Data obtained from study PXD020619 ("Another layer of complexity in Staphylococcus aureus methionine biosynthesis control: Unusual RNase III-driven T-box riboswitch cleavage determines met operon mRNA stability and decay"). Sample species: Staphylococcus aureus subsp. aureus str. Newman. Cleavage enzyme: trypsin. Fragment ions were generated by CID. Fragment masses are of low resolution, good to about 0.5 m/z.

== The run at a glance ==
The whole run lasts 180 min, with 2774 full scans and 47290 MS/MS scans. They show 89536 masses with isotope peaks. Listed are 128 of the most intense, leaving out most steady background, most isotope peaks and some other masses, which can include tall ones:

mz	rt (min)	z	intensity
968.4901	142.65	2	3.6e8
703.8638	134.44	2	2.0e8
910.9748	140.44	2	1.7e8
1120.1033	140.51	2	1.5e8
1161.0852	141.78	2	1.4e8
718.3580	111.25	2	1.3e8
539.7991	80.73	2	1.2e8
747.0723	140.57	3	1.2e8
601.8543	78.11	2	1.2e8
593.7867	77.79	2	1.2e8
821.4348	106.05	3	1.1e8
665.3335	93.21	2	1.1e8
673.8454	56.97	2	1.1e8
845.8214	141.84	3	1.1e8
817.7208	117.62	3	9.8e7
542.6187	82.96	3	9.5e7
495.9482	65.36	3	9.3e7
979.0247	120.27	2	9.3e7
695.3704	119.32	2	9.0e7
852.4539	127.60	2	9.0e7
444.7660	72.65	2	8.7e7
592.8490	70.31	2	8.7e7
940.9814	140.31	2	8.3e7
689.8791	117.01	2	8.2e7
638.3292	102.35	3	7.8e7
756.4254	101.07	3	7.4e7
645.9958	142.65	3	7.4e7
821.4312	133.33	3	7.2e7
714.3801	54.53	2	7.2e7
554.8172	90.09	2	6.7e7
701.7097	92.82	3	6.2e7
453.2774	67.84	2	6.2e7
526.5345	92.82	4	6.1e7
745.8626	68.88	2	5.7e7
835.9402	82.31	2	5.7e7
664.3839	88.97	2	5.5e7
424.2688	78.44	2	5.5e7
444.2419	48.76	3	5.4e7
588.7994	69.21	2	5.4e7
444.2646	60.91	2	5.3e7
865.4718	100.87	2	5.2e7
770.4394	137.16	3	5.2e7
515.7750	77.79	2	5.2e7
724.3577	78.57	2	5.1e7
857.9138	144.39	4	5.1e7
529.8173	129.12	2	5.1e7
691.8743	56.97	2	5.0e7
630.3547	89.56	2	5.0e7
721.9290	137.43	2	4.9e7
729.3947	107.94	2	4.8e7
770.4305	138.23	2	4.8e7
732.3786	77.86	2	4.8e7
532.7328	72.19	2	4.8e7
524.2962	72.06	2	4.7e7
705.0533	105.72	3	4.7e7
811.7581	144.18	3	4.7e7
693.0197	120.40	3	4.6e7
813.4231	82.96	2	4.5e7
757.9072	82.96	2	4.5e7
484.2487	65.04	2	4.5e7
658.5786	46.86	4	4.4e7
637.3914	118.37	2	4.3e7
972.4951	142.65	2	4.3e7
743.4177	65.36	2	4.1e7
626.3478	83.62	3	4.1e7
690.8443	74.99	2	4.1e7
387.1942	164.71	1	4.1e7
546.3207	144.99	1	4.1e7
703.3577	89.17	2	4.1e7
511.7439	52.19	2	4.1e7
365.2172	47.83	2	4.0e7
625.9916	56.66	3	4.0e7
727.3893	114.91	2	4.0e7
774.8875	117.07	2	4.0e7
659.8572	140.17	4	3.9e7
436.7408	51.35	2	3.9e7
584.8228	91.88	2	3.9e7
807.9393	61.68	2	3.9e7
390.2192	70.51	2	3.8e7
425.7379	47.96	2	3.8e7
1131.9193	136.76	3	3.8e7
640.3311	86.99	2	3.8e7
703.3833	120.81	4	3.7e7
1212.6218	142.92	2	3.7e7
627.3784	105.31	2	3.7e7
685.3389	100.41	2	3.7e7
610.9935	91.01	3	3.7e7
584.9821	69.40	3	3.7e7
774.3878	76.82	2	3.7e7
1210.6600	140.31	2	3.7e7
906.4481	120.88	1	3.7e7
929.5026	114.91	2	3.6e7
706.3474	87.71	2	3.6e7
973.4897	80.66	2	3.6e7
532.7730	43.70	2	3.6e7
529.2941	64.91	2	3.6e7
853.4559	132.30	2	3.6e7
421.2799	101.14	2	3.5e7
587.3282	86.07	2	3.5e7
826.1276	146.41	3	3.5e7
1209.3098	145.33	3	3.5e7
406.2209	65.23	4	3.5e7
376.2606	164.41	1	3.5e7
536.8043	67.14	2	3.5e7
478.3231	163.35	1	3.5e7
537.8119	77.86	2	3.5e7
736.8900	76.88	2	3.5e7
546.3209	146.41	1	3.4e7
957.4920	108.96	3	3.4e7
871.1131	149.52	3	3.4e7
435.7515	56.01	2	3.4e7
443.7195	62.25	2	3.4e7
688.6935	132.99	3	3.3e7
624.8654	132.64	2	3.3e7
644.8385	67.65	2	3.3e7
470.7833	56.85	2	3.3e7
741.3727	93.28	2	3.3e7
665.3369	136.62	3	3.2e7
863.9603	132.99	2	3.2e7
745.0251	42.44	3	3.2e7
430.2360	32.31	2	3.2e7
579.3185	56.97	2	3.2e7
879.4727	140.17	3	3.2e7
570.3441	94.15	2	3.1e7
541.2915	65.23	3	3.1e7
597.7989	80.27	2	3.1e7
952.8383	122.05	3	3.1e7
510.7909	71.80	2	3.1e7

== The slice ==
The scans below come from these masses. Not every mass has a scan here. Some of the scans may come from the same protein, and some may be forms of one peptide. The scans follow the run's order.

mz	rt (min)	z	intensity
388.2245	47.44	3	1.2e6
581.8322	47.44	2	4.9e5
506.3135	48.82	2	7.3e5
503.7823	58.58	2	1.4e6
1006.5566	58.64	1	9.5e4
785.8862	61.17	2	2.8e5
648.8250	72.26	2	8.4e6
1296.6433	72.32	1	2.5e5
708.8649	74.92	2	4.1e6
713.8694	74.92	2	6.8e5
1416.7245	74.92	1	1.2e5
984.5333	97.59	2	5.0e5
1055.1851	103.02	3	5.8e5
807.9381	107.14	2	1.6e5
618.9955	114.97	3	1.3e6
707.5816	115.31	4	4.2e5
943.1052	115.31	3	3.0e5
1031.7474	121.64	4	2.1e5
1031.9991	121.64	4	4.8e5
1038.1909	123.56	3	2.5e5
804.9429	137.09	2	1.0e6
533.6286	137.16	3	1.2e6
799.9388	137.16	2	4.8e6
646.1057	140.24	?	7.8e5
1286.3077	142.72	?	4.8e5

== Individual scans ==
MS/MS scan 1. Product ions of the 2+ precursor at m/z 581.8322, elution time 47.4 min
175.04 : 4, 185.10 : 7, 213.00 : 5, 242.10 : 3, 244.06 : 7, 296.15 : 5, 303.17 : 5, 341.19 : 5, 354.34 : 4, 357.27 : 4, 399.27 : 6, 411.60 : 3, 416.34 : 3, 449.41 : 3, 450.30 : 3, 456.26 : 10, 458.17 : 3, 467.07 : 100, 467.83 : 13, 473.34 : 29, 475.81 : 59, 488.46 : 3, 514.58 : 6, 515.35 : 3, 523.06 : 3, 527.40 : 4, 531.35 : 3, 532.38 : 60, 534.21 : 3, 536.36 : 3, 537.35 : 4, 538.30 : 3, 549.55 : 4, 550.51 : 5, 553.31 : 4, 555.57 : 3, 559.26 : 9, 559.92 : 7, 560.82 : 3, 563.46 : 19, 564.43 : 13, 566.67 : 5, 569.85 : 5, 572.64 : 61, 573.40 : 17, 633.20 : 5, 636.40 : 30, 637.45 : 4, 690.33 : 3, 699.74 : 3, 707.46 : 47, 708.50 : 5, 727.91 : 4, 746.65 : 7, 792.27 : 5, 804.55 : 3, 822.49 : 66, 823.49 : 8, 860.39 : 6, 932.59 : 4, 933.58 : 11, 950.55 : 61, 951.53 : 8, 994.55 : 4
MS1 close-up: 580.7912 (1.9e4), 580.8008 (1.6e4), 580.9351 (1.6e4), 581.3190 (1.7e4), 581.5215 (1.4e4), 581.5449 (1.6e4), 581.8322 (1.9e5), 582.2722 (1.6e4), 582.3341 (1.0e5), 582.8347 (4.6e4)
Peak labels:
185.10 a2
303.17 y2
341.19 b3
399.27 y3-NH3
416.34 y3
456.26 b4
473.34 y4
475.81 y8^2
527.40 b5
532.38 y9^2
572.64 precursor-H2O^2
636.40 y5
637.45 y5 M+1
690.33 b6
707.46 y6
708.50 y6 M+1
804.55 y7-H2O
822.49 y7
823.49 y7 M+1
860.39 b8
932.59 y8-H2O
933.58 y8-NH3
950.55 y8
951.53 y8 M+1
Shortlist:
* VLQDAYGLKR - 99%

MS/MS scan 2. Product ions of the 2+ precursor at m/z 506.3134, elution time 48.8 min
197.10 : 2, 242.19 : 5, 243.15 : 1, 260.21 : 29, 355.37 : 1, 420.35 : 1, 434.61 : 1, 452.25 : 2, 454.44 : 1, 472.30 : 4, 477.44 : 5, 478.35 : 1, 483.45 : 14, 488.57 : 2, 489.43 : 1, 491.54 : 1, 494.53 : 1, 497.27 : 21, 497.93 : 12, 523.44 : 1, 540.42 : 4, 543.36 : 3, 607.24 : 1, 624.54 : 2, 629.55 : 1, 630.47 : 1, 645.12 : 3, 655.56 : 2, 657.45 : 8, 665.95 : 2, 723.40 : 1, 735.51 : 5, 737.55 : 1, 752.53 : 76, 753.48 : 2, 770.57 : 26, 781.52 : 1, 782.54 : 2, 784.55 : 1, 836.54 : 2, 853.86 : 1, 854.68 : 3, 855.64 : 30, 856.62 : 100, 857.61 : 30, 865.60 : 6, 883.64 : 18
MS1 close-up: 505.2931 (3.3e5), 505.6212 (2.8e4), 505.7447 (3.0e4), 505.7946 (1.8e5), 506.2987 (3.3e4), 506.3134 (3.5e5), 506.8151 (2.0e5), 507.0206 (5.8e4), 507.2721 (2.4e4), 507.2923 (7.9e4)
Peak labels:
260.21 y2
452.25 b4-NH3
472.30 y4
497.27 precursor-H2O^2
540.42 b5
543.36 y5
657.45 y6
735.51 b7-NH3
752.53 b7
770.57 y7
883.64 y8
Shortlist:
* KILNAPDLK - 99%

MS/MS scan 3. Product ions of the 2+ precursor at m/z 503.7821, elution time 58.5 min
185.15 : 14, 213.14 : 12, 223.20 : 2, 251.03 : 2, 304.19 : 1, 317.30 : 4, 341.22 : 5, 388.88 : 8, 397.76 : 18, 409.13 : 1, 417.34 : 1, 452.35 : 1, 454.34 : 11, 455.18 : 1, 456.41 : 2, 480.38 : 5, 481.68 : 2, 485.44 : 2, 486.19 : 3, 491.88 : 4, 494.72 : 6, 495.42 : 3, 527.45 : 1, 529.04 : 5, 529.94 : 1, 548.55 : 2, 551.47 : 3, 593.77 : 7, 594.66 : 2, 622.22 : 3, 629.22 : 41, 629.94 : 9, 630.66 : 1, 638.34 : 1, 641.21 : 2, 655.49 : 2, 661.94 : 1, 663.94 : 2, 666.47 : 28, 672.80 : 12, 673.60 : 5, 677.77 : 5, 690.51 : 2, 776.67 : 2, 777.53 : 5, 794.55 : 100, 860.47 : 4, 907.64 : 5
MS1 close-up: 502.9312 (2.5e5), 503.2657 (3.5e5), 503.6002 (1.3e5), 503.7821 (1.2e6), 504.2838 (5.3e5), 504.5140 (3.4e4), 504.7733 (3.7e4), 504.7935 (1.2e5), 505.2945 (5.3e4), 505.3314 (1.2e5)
Against scan 1, the neutral mass is about 156.10 Da lighter. Recurring here: scan 1's b3, b6 and b8. Shifted by that mass: that scan's y4 to 317.30 (y3 here), y5 to 480.38 (y4 here), y6 to 551.47 (y5 here), y7 to 666.47 (y6 here), y8 to 794.55 (y7 here).
Peak labels:
185.15 a2
213.14 b2
317.30 y3
341.22 b3
397.76 y7^2
454.34 y8^2
480.38 y4
551.47 y5
666.47 y6
690.51 b6
777.53 y7-NH3
794.55 y7
860.47 b8
907.64 y8
Shortlist:
* VLQDAYGLK - 99%

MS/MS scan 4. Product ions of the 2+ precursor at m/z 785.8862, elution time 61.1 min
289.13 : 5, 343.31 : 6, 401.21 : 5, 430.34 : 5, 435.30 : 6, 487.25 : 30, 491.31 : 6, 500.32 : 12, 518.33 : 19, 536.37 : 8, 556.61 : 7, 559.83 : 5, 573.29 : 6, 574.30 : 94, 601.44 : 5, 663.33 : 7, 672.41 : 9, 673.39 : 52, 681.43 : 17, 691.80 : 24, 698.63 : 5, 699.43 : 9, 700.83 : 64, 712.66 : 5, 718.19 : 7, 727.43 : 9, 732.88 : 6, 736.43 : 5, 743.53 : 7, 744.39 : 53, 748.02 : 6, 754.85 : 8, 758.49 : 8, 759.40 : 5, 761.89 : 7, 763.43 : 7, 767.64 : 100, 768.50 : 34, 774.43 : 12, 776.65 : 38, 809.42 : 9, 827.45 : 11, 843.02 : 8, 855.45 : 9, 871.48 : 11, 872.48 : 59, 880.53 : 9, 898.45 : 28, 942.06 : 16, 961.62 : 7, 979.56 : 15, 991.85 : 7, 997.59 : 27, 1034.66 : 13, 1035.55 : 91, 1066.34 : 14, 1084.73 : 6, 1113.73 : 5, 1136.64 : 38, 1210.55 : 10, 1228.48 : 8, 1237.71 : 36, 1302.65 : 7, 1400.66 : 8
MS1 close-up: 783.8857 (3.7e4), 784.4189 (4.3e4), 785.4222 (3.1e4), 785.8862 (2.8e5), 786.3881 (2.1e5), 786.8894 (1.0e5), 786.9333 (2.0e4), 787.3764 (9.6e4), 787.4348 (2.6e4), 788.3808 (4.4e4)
Peak labels:
343.31 y3
430.34 y4
435.30 b4
487.25 y5
518.33 b5-H2O
536.37 b5
559.83 y11-H2O^2
574.30 y6
673.39 y7
681.43 b6-H2O
699.43 b6
700.83 y13^2
727.43 y8-NH3 or y14-H2O^2
736.43 y14^2
744.39 y8
776.65 precursor-H2O^2
809.42 b7-H2O
827.45 b7
855.45 y9-NH3
872.48 y9
880.53 b8-H2O
898.45 b8
979.56 b9-H2O
997.59 b9
1035.55 y10
1136.64 y11
1210.55 b12-H2O
1228.48 b12
1237.71 y12
1400.66 y13
Shortlist:
* VAYTTYQAVSGSGMK(+8) - 99%

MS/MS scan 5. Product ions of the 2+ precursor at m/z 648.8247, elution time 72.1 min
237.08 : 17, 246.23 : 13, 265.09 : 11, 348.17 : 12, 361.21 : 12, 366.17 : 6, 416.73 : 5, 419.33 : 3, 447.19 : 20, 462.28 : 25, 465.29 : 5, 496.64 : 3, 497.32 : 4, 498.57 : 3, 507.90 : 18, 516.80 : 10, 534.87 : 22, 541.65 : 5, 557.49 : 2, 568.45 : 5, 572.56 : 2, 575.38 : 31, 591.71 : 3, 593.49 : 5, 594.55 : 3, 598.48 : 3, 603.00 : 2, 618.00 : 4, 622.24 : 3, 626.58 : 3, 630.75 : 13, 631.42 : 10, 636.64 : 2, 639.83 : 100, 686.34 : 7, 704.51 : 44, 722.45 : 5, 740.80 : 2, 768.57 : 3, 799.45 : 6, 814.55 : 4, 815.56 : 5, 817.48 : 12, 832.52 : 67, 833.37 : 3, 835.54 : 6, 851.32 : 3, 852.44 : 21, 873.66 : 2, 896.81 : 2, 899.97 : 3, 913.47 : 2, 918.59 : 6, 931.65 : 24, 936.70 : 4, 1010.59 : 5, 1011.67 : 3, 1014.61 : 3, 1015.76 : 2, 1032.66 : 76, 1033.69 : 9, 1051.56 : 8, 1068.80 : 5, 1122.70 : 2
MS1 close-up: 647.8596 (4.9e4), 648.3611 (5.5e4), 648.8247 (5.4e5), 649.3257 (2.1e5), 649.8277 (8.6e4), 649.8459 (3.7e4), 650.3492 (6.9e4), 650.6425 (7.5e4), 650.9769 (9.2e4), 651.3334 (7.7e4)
Peak labels:
237.08 a2
246.23 y2
265.09 b2
348.17 b3-H2O
361.21 y3
366.17 b3
447.19 b4-H2O
462.28 y4
465.29 b4
507.90 y9-H2O^2
516.80 y9^2
575.38 y5
593.49 b5
598.48 y10^2
639.83 precursor-H2O^2
686.34 y6-H2O
704.51 y6
722.45 b6
814.55 y7-H2O
817.48 b7-H2O
832.52 y7
833.37 y7 M+1
835.54 b7
913.47 y8-H2O
918.59 b8-H2O
931.65 y8
1014.61 y9-H2O
1015.76 y9-H2O M+1
1032.66 y9
1033.69 y9 M+1
1051.56 b9
1122.70 b10
Shortlist:
* TYTVQELTDAR - 99%

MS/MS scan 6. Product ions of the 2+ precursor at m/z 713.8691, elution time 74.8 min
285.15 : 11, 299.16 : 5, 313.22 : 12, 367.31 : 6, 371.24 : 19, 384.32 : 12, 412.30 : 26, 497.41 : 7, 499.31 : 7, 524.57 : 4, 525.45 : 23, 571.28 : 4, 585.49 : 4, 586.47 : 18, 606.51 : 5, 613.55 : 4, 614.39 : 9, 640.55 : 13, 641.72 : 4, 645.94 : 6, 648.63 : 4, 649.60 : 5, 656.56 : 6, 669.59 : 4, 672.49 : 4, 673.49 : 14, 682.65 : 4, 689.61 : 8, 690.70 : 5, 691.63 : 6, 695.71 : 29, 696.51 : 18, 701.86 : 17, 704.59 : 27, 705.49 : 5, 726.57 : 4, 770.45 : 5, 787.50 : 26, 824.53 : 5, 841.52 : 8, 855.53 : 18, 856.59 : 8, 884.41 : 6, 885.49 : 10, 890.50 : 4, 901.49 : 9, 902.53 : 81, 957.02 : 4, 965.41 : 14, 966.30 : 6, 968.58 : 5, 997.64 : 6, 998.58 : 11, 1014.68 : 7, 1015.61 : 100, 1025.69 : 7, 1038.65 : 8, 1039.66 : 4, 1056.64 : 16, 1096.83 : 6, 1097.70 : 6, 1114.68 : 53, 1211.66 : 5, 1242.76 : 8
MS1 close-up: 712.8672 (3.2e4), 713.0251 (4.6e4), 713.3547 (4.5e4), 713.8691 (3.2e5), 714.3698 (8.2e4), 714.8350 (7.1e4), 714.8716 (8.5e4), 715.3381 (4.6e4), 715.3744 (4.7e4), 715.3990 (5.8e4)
Peak labels:
313.22 b4
371.24 y2
384.32 a5
412.30 b5
499.31 y3
525.45 b6
586.47 y4
614.39 y10^2
640.55 b7
641.72 b7 M+1
673.49 y5
726.57 a8
770.45 y6-NH3
787.50 y6
824.53 b9-NH3
841.52 b9
884.41 y7-H2O
885.49 y7-NH3
902.53 y7
997.64 y8-H2O
998.58 y8-NH3
1015.61 y8
1038.65 b11-H2O
1056.64 b11
1114.68 y9
1242.76 b12
Shortlist:
* AGAIVIDNSSQWR(+10) - 99%

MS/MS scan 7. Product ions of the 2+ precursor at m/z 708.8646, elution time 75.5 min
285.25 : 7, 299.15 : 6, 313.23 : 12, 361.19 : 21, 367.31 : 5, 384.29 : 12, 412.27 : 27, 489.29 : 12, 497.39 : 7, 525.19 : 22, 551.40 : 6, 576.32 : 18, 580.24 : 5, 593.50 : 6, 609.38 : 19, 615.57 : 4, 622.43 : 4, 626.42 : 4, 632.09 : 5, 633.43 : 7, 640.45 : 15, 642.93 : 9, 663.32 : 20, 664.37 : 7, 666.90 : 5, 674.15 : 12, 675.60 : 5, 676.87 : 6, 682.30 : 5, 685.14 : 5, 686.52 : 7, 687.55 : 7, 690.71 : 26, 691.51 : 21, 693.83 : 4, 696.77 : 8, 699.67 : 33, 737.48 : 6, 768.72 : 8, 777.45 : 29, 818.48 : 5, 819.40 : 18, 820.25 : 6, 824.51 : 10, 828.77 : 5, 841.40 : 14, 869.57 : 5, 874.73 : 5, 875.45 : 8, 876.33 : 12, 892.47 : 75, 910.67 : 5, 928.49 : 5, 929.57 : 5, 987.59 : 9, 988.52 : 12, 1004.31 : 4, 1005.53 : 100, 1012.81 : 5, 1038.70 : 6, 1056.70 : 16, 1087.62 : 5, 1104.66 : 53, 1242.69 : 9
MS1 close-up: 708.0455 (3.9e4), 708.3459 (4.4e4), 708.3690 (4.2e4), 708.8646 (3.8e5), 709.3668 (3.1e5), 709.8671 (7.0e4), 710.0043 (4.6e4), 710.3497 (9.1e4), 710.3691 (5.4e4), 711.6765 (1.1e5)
Compared with scan 6, this peptide measures about 10.01 Da lighter. Shared peaks include scan 6's b4, b5, b7, b9, b11 and b12. Shifted by that mass: that scan's y2 to 361.19, y3 to 489.29, y4 to 576.32, y5 to 663.32, y6 to 777.45.
Peak labels:
285.25 a4
313.23 b4
361.19 y2
384.29 a5
412.27 b5
489.29 y3
497.39 a6
576.32 y4
609.38 y10^2
622.43 b7-H2O
640.45 b7
663.32 y5
664.37 y5 M+1
699.67 precursor-H2O^2
737.48 b8-NH3
777.45 y6
824.51 b9-NH3
841.40 b9
875.45 y7-NH3
892.47 y7
928.49 b10
987.59 y8-H2O
988.52 y8-NH3
1005.53 y8
1038.70 b11-H2O
1056.70 b11
1087.62 y9-NH3
1104.66 y9
1242.69 b12
Shortlist:
* AGAIVIDNSSQWR - 99%

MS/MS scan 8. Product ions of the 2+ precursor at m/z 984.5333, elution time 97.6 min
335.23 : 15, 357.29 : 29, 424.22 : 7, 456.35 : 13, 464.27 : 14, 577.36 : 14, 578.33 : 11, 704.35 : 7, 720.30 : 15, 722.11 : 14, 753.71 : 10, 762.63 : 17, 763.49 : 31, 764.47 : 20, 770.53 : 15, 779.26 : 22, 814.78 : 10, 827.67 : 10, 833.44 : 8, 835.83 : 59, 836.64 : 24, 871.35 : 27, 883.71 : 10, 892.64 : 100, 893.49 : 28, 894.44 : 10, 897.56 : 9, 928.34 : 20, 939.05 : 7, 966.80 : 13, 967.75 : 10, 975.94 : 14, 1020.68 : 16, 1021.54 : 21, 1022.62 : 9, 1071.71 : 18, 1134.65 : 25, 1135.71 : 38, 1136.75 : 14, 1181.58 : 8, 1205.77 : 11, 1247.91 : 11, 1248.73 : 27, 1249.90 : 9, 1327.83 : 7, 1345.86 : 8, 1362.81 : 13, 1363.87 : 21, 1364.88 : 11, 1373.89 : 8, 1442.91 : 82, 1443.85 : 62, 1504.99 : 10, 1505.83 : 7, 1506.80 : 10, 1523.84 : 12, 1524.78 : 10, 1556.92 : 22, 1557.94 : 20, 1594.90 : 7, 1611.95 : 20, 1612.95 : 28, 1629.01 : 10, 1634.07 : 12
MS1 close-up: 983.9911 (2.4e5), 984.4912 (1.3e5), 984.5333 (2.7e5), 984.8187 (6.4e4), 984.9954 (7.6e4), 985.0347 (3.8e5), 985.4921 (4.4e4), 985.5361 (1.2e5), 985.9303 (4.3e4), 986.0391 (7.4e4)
Peak labels:
357.29 y3
456.35 y4
722.11 y13^2
770.53 y7
779.26 y14^2
814.78 y15^2
883.71 y8
897.56 b8
1071.71 y10
1181.58 b11-NH3
1327.83 y12-H2O
1345.86 y12
1442.91 y13
1443.85 y13 M+1
1556.92 y14
1557.94 y14 M+1
1594.90 b15-NH3
1611.95 b15
Shortlist:
* (cam)-GIIANPNC(cam)STIQSVVPLK - 60%
* something else - 40%

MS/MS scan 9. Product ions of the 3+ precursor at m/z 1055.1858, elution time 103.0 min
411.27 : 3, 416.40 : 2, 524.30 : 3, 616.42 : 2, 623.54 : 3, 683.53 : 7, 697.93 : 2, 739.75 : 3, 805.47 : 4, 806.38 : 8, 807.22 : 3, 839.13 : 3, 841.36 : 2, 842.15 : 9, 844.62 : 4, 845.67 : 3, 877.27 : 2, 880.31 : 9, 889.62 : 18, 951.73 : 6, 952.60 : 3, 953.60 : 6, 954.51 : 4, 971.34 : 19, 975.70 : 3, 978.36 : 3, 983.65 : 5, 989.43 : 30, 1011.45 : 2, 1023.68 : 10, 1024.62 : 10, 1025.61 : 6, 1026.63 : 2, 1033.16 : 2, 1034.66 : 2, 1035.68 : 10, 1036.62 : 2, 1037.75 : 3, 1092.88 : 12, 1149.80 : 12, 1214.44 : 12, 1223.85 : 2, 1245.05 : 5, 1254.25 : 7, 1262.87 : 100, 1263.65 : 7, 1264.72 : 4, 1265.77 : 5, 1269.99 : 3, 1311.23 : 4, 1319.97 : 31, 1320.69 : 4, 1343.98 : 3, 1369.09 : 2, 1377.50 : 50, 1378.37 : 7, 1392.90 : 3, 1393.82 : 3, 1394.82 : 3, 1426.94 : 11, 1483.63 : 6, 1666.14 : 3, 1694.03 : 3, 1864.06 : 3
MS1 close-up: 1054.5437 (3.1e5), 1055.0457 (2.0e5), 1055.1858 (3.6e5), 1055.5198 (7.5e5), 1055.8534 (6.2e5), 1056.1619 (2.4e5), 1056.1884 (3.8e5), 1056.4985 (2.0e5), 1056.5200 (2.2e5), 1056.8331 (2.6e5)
Peak labels:
411.27 b4
683.53 y12^2
842.15 y22^3
880.31 y23^3 or y16-H2O^2
889.62 y16^2
971.34 y17^2
989.43 y26^3
1035.68 y18^2
1092.88 y19^2
1149.80 y20^2
1214.44 y21^2
1262.87 y22^2
1319.97 y23^2
1343.98 b24^2
1377.50 y24^2
1426.94 y25^2
1483.63 b13
Shortlist:
* VVLVDNPENNEYPMAINSTNKDEVFVGR - 99%

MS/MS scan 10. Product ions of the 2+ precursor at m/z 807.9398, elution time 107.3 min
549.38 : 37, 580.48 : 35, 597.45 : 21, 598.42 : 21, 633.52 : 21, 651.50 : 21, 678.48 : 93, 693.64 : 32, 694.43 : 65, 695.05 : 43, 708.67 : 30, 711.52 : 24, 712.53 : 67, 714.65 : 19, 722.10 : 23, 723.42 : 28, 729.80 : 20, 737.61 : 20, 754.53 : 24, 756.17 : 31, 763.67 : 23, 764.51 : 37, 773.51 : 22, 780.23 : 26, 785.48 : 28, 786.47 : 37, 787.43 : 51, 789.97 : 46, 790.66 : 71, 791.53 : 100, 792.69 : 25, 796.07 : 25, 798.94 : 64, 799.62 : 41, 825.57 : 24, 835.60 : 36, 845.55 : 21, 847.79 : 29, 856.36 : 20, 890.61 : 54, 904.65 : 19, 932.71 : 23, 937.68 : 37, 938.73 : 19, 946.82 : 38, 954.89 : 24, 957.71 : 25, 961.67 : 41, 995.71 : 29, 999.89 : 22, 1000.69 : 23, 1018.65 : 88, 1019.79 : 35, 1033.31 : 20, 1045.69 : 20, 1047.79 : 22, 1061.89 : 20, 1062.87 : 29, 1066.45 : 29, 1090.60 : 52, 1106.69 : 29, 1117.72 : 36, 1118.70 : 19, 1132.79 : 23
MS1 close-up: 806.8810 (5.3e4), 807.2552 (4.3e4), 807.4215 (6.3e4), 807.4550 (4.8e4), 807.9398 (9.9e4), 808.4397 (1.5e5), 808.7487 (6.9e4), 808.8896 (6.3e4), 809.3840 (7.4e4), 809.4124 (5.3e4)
Peak labels:
549.38 y4
597.45 b7
678.48 y5
708.67 y12^2
773.51 y6-H2O
791.53 y6
792.69 y6 M+1
798.94 precursor-H2O^2
890.61 y7
937.68 b10
938.73 b10 M+1
1018.65 y8
1019.79 y8 M+1
1117.72 y9
1118.70 y9 M+1
Shortlist:
* GAALNAVQVLEQVM(ox)R - 90%

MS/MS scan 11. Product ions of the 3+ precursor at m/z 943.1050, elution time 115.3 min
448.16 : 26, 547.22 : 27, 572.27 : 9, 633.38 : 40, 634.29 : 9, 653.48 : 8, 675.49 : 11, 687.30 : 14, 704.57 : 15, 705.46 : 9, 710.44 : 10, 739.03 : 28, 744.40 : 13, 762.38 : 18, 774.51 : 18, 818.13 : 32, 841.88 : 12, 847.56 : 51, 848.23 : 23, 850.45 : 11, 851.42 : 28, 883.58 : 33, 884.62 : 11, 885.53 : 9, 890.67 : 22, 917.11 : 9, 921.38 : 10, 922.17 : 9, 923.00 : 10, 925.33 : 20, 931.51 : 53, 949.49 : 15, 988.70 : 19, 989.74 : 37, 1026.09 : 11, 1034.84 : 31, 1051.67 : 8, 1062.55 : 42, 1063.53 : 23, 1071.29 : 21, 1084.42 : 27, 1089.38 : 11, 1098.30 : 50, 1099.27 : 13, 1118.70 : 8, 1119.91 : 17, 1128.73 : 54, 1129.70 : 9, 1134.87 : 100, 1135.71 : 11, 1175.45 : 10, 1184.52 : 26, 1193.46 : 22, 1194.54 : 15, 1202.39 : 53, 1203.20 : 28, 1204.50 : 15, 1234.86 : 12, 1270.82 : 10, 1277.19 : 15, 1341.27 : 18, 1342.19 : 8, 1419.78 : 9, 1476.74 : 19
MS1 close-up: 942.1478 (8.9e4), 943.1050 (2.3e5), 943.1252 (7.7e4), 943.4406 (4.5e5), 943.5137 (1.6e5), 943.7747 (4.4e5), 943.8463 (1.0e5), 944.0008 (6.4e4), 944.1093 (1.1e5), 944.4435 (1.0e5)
Peak labels:
572.27 b5
633.38 y5
634.29 y5 M+1
653.48 y11^2
687.30 b6
704.57 y6 or b13^2
710.44 y13^2
739.03 y14^2
774.51 y15^2
818.13 y16^2
847.56 y23^3
850.45 b7
851.42 y7
883.58 y17^2
890.67 y24^3
921.38 a8
949.49 b8
988.70 y8 or b19^2
989.74 y19^2
1062.55 b9 or b20^2
1071.29 y20^2
1098.30 b21^2
1128.73 y21^2
1175.45 b10-H2O
1193.46 b10
1194.54 b10 M+1
1202.39 y22^2
1204.50 y10
1270.82 y23^2
1341.27 b25^2
1419.78 y13
1476.74 y14
Shortlist:
* ASEHFDYVLMSAGGGTSEHFAPLFEK - 99%

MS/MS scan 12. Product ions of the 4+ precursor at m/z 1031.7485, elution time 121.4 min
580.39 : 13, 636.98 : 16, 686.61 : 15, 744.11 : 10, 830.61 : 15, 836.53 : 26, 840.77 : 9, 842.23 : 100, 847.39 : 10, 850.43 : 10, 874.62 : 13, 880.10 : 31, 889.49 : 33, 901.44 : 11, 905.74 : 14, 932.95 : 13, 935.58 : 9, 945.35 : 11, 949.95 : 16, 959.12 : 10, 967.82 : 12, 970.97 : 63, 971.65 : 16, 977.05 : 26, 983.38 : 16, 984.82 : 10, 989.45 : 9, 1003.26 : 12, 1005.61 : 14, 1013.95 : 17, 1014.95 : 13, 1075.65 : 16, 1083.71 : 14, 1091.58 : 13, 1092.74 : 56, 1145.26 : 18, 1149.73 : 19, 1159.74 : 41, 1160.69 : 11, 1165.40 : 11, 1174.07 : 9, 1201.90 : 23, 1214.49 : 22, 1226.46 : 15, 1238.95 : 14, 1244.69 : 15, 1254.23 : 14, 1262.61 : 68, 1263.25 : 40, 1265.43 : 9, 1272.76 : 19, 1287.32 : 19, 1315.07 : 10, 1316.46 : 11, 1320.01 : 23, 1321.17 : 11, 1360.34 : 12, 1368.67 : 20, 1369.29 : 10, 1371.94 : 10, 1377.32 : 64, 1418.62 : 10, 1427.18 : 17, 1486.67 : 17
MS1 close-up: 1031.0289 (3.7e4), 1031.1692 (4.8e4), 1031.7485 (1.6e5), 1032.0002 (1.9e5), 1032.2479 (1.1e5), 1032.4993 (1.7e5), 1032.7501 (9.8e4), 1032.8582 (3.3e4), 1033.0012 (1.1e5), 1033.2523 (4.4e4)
Compared with scan 9, the neutral mass is about 960.43 Da heavier. Recurring here: scan 9's y16^2, y20^2, y22^2, y22^3, y23^2, y24^2 and y26^3.
Peak labels:
580.39 b10^2
636.98 b11^2
686.61 b12^2
744.11 b13^2
842.23 y22^3
880.10 y23^3
889.49 y16^2
970.97 b17^2 or y17^2
989.45 y26^3
1083.71 b19-H2O^2 or y19-H2O^2
1092.74 y19^2 or b19^2
1149.73 y20^2
1159.74 b10
1160.69 b10 M+1
1174.07 b20^2
1262.61 y22^2
1272.76 b11
1320.01 y23^2
1377.32 y24^2
1486.67 b13
Shortlist:
* ALFDQDDRVVLVDNPENNEYPMAINSTNKDEVFVGR - 90%

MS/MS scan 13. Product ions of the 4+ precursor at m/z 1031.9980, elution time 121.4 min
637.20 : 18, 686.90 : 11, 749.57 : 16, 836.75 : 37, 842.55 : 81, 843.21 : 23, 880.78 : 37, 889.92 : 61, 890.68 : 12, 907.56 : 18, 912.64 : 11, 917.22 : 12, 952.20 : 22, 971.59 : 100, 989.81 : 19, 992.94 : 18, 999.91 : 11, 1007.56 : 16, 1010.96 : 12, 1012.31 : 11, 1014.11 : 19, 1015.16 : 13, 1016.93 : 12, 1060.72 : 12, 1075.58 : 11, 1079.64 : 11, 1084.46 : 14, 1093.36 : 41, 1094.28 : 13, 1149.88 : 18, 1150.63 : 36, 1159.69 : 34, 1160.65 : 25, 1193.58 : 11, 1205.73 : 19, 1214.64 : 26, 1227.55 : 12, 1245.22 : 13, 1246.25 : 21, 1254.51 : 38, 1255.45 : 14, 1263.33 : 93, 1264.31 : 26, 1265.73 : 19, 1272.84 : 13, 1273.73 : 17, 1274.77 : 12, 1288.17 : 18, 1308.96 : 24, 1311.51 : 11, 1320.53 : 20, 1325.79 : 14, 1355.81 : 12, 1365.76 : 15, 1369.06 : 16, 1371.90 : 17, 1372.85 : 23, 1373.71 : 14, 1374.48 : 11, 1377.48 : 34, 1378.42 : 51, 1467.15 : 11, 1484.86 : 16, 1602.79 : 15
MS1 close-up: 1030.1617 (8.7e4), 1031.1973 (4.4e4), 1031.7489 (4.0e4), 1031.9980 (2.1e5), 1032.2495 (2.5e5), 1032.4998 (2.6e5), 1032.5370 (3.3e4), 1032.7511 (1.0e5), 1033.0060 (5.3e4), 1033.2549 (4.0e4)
Peak labels:
842.55 y22^3
880.78 y23^3
889.92 y16^2
989.81 y26^3
1093.36 y19^2
1159.69 b10
1160.65 b10 M+1
1214.64 y21^2
1263.33 y22^2
1272.84 b11
1288.17 b22^2
1320.53 y23^2
1377.48 y24^2
Shortlist:
* ALFDQDDRVVLVDNPENNEYPMAINSTN(deam)KDEVFVGR - 25%
* ALFDQDDRVVLVDNPENNEYPMAIN(deam)STNKDEVFVGR - 20%
* ALFDQDDRVVLVDNPEN(deam)NEYPMAINSTNKDEVFVGR - 15%
* ALFDQDDRVVLVDNPENNEYPMAINSTNKDEVFVGR at M+1 - 10%
* something else - 30%

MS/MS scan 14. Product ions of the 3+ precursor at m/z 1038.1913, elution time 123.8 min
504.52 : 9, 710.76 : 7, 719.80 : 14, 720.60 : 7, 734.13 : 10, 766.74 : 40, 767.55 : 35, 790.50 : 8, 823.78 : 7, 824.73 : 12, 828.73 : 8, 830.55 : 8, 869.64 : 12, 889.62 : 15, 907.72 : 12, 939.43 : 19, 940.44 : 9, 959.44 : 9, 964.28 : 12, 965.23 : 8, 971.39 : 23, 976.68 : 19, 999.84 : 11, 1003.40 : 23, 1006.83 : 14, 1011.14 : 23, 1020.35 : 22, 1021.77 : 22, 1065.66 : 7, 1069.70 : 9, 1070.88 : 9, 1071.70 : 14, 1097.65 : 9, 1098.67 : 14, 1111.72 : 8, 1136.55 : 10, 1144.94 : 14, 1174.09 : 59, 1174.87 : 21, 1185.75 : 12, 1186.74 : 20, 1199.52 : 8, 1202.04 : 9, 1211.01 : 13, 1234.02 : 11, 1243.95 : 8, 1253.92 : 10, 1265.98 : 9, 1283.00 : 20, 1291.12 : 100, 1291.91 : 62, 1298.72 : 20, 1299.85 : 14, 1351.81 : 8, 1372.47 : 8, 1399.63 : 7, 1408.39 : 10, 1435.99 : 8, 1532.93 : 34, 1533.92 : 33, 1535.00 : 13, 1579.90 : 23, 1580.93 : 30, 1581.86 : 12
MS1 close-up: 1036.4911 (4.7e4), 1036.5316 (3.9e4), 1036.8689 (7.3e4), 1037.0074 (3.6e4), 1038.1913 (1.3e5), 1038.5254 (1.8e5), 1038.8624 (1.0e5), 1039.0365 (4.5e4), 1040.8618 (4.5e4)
Peak labels:
734.13 b13^2
790.50 b14^2
907.72 b16^2
939.43 y24^3
964.28 b17^2
976.68 b9
1021.77 b18^2
1071.70 y9
1111.72 a10
1144.94 b20^2
1174.09 y20^2
1186.74 y10
1265.98 b22^2
1291.12 y22^2
1351.81 b24^2
1399.63 y24-H2O^2
1408.39 y24^2
1579.90 b14
Shortlist:
* APEAYPHPIYNNVLPHIDVFLEN(deam)GYTK - 20%
* APEAYPHPIYNN(deam)VLPHIDVFLENGYTK - 10%
* APEAYPHPIYN(deam)NVLPHIDVFLENGYTK - 5%
* something else - 65%
Localization is not certain.

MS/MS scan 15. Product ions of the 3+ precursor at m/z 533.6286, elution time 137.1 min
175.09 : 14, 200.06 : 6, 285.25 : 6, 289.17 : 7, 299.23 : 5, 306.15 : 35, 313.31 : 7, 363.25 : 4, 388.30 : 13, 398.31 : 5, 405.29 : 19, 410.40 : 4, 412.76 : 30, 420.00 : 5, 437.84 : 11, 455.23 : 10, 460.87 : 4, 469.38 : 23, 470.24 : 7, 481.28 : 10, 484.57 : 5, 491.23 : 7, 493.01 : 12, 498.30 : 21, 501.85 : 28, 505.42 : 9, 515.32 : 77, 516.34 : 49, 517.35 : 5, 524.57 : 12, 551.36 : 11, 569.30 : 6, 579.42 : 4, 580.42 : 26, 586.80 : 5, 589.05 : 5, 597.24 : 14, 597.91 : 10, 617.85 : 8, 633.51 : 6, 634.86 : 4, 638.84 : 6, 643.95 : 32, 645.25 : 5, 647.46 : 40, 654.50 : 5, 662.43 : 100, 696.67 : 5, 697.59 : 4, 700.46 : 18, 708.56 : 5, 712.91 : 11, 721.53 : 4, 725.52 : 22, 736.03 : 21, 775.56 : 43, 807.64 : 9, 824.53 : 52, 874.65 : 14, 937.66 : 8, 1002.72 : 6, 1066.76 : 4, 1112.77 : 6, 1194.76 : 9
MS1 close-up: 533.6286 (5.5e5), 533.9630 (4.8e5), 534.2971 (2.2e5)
Compared with scan 10, this peptide measures about 16.00 Da lighter. Recurring here: that scan's b7 and b10. Shifted by that mass, divided by the ion's charge: scan 10's y5 to 662.43, y6 to 775.56, y7 to 874.65, y8 to 1002.72, y12^2 to 700.46.
Peak labels:
175.09 y1
200.06 b3
285.25 a4
289.17 y2-NH3
299.23 b7^2
306.15 y2
313.31 b4
363.25 b8^2
388.30 y3-NH3 or y6^2
405.29 y3
410.40 b5-NH3
412.76 b9^2
437.84 y7^2
469.38 b10^2
481.28 b6-NH3
493.01 y8-H2O^2
498.30 b6
501.85 y8^2
515.32 y4-H2O
551.36 y9^2
579.42 b7-H2O
586.80 y10^2
589.05 b12-H2O^2
597.24 b7
597.91 b12^2
634.86 y11-H2O^2
643.95 y11^2
647.46 b13^2
662.43 y5
700.46 y12^2
712.91 b14^2
725.52 b8
736.03 y13^2
775.56 y6
824.53 b9
874.65 y7
937.66 b10
1002.72 y8
1066.76 b11
1194.76 b12
Shortlist:
* GAALNAVQVLEQVMR - 99%

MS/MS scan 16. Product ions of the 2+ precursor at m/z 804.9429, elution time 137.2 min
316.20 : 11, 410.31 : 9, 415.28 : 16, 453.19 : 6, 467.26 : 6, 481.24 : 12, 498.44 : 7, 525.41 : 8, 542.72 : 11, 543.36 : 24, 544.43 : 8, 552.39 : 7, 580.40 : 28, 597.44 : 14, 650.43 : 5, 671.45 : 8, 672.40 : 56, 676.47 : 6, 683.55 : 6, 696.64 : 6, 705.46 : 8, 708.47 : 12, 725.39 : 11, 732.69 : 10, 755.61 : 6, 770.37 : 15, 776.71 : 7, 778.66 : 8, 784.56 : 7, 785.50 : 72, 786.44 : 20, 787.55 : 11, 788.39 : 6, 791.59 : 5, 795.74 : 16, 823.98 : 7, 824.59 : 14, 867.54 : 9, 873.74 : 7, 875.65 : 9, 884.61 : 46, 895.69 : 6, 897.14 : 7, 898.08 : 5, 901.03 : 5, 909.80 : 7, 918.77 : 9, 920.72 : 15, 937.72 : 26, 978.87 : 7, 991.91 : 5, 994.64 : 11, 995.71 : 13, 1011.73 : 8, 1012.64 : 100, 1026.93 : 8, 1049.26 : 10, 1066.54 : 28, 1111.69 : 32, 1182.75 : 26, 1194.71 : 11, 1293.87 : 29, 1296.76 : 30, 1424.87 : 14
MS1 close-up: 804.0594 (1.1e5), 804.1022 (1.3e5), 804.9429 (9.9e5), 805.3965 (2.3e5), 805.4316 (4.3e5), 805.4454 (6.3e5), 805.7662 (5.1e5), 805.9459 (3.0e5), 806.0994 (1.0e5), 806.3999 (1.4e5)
Against scan 15, the neutral mass is about 10.01 Da heavier. Shared peaks include scan 15's b6, b7, b8, b9, b10, b11 and b12. Shifted by that mass: that scan's y2 to 316.20, y3 to 415.28, y5 to 672.40, y6 to 785.50, y7 to 884.61.
Peak labels:
316.20 y2
410.31 b5-NH3
415.28 y3
481.24 b6-NH3
498.44 b6
525.41 y4-H2O
543.36 y4
544.43 y4 M+1
580.40 b7-NH3
597.44 b7
672.40 y5
696.64 y12-H2O^2
705.46 y12^2
708.47 b8-NH3
725.39 b8
776.71 y14^2
785.50 y6
786.44 y6 M+1
824.59 b9
867.54 y7-NH3
884.61 y7
937.72 b10
994.64 y8-H2O
1012.64 y8
1066.54 b11
1111.69 y9
1182.75 y10
1194.71 b12
1293.87 b13
1296.76 y11
1424.87 b14
Shortlist:
* GAALNAVQVLEQVMR(+10) - 99%

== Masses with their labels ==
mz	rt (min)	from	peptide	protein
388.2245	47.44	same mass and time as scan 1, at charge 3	VLQDAYGLKR	asd
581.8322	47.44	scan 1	VLQDAYGLKR	asd
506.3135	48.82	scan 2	KILNAPDLK	asd
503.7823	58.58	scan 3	VLQDAYGLK	asd
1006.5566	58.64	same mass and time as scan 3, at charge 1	VLQDAYGLK	asd
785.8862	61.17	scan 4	VAYTTYQAVSGSGMK(+8)	asd
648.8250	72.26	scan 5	TYTVQELTDAR	asd
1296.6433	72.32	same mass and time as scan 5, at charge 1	TYTVQELTDAR	asd
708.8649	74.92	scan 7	AGAIVIDNSSQWR	asd
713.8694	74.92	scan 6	AGAIVIDNSSQWR(+10)	asd
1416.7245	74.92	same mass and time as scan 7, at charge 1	AGAIVIDNSSQWR	asd
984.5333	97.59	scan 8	(cam)-GIIANPNC(cam)STIQSVVPLK (uncertain)	asd, if the peptide is right
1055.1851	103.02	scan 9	VVLVDNPENNEYPMAINSTNKDEVFVGR	asd
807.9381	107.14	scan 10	GAALNAVQVLEQVM(ox)R	asd
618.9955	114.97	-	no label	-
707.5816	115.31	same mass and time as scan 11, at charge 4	ASEHFDYVLMSAGGGTSEHFAPLFEK	asd
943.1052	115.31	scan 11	ASEHFDYVLMSAGGGTSEHFAPLFEK	asd
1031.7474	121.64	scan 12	ALFDQDDRVVLVDNPENNEYPMAINSTNKDEVFVGR	asd
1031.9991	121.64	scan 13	ALFDQDDRVVLVDNPENNEYPMAINSTN(deam)KDEVFVGR (only a guess)	asd, if the peptide is right
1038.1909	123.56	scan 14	APEAYPHPIYNNVLPHIDVFLEN(deam)GYTK (only a guess)	asd, if the peptide is right
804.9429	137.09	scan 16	GAALNAVQVLEQVMR(+10)	asd
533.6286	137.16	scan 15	GAALNAVQVLEQVMR	asd
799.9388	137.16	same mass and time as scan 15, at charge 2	GAALNAVQVLEQVMR	asd
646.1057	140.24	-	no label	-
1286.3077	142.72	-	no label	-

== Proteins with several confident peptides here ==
- Scans 1, 2, 3, 4, 5, 6, 7, 9, 10, 11, 12, 15 and 16: 10 peptides of Aspartate-semialdehyde dehydrogenase (asd, A0A0H3KGC8). These scans cover residues 50-99, 137-161, 211-219, 252-287 and 310-324 of its 329 residues. Scans 8, 13 and 14 may belong here too.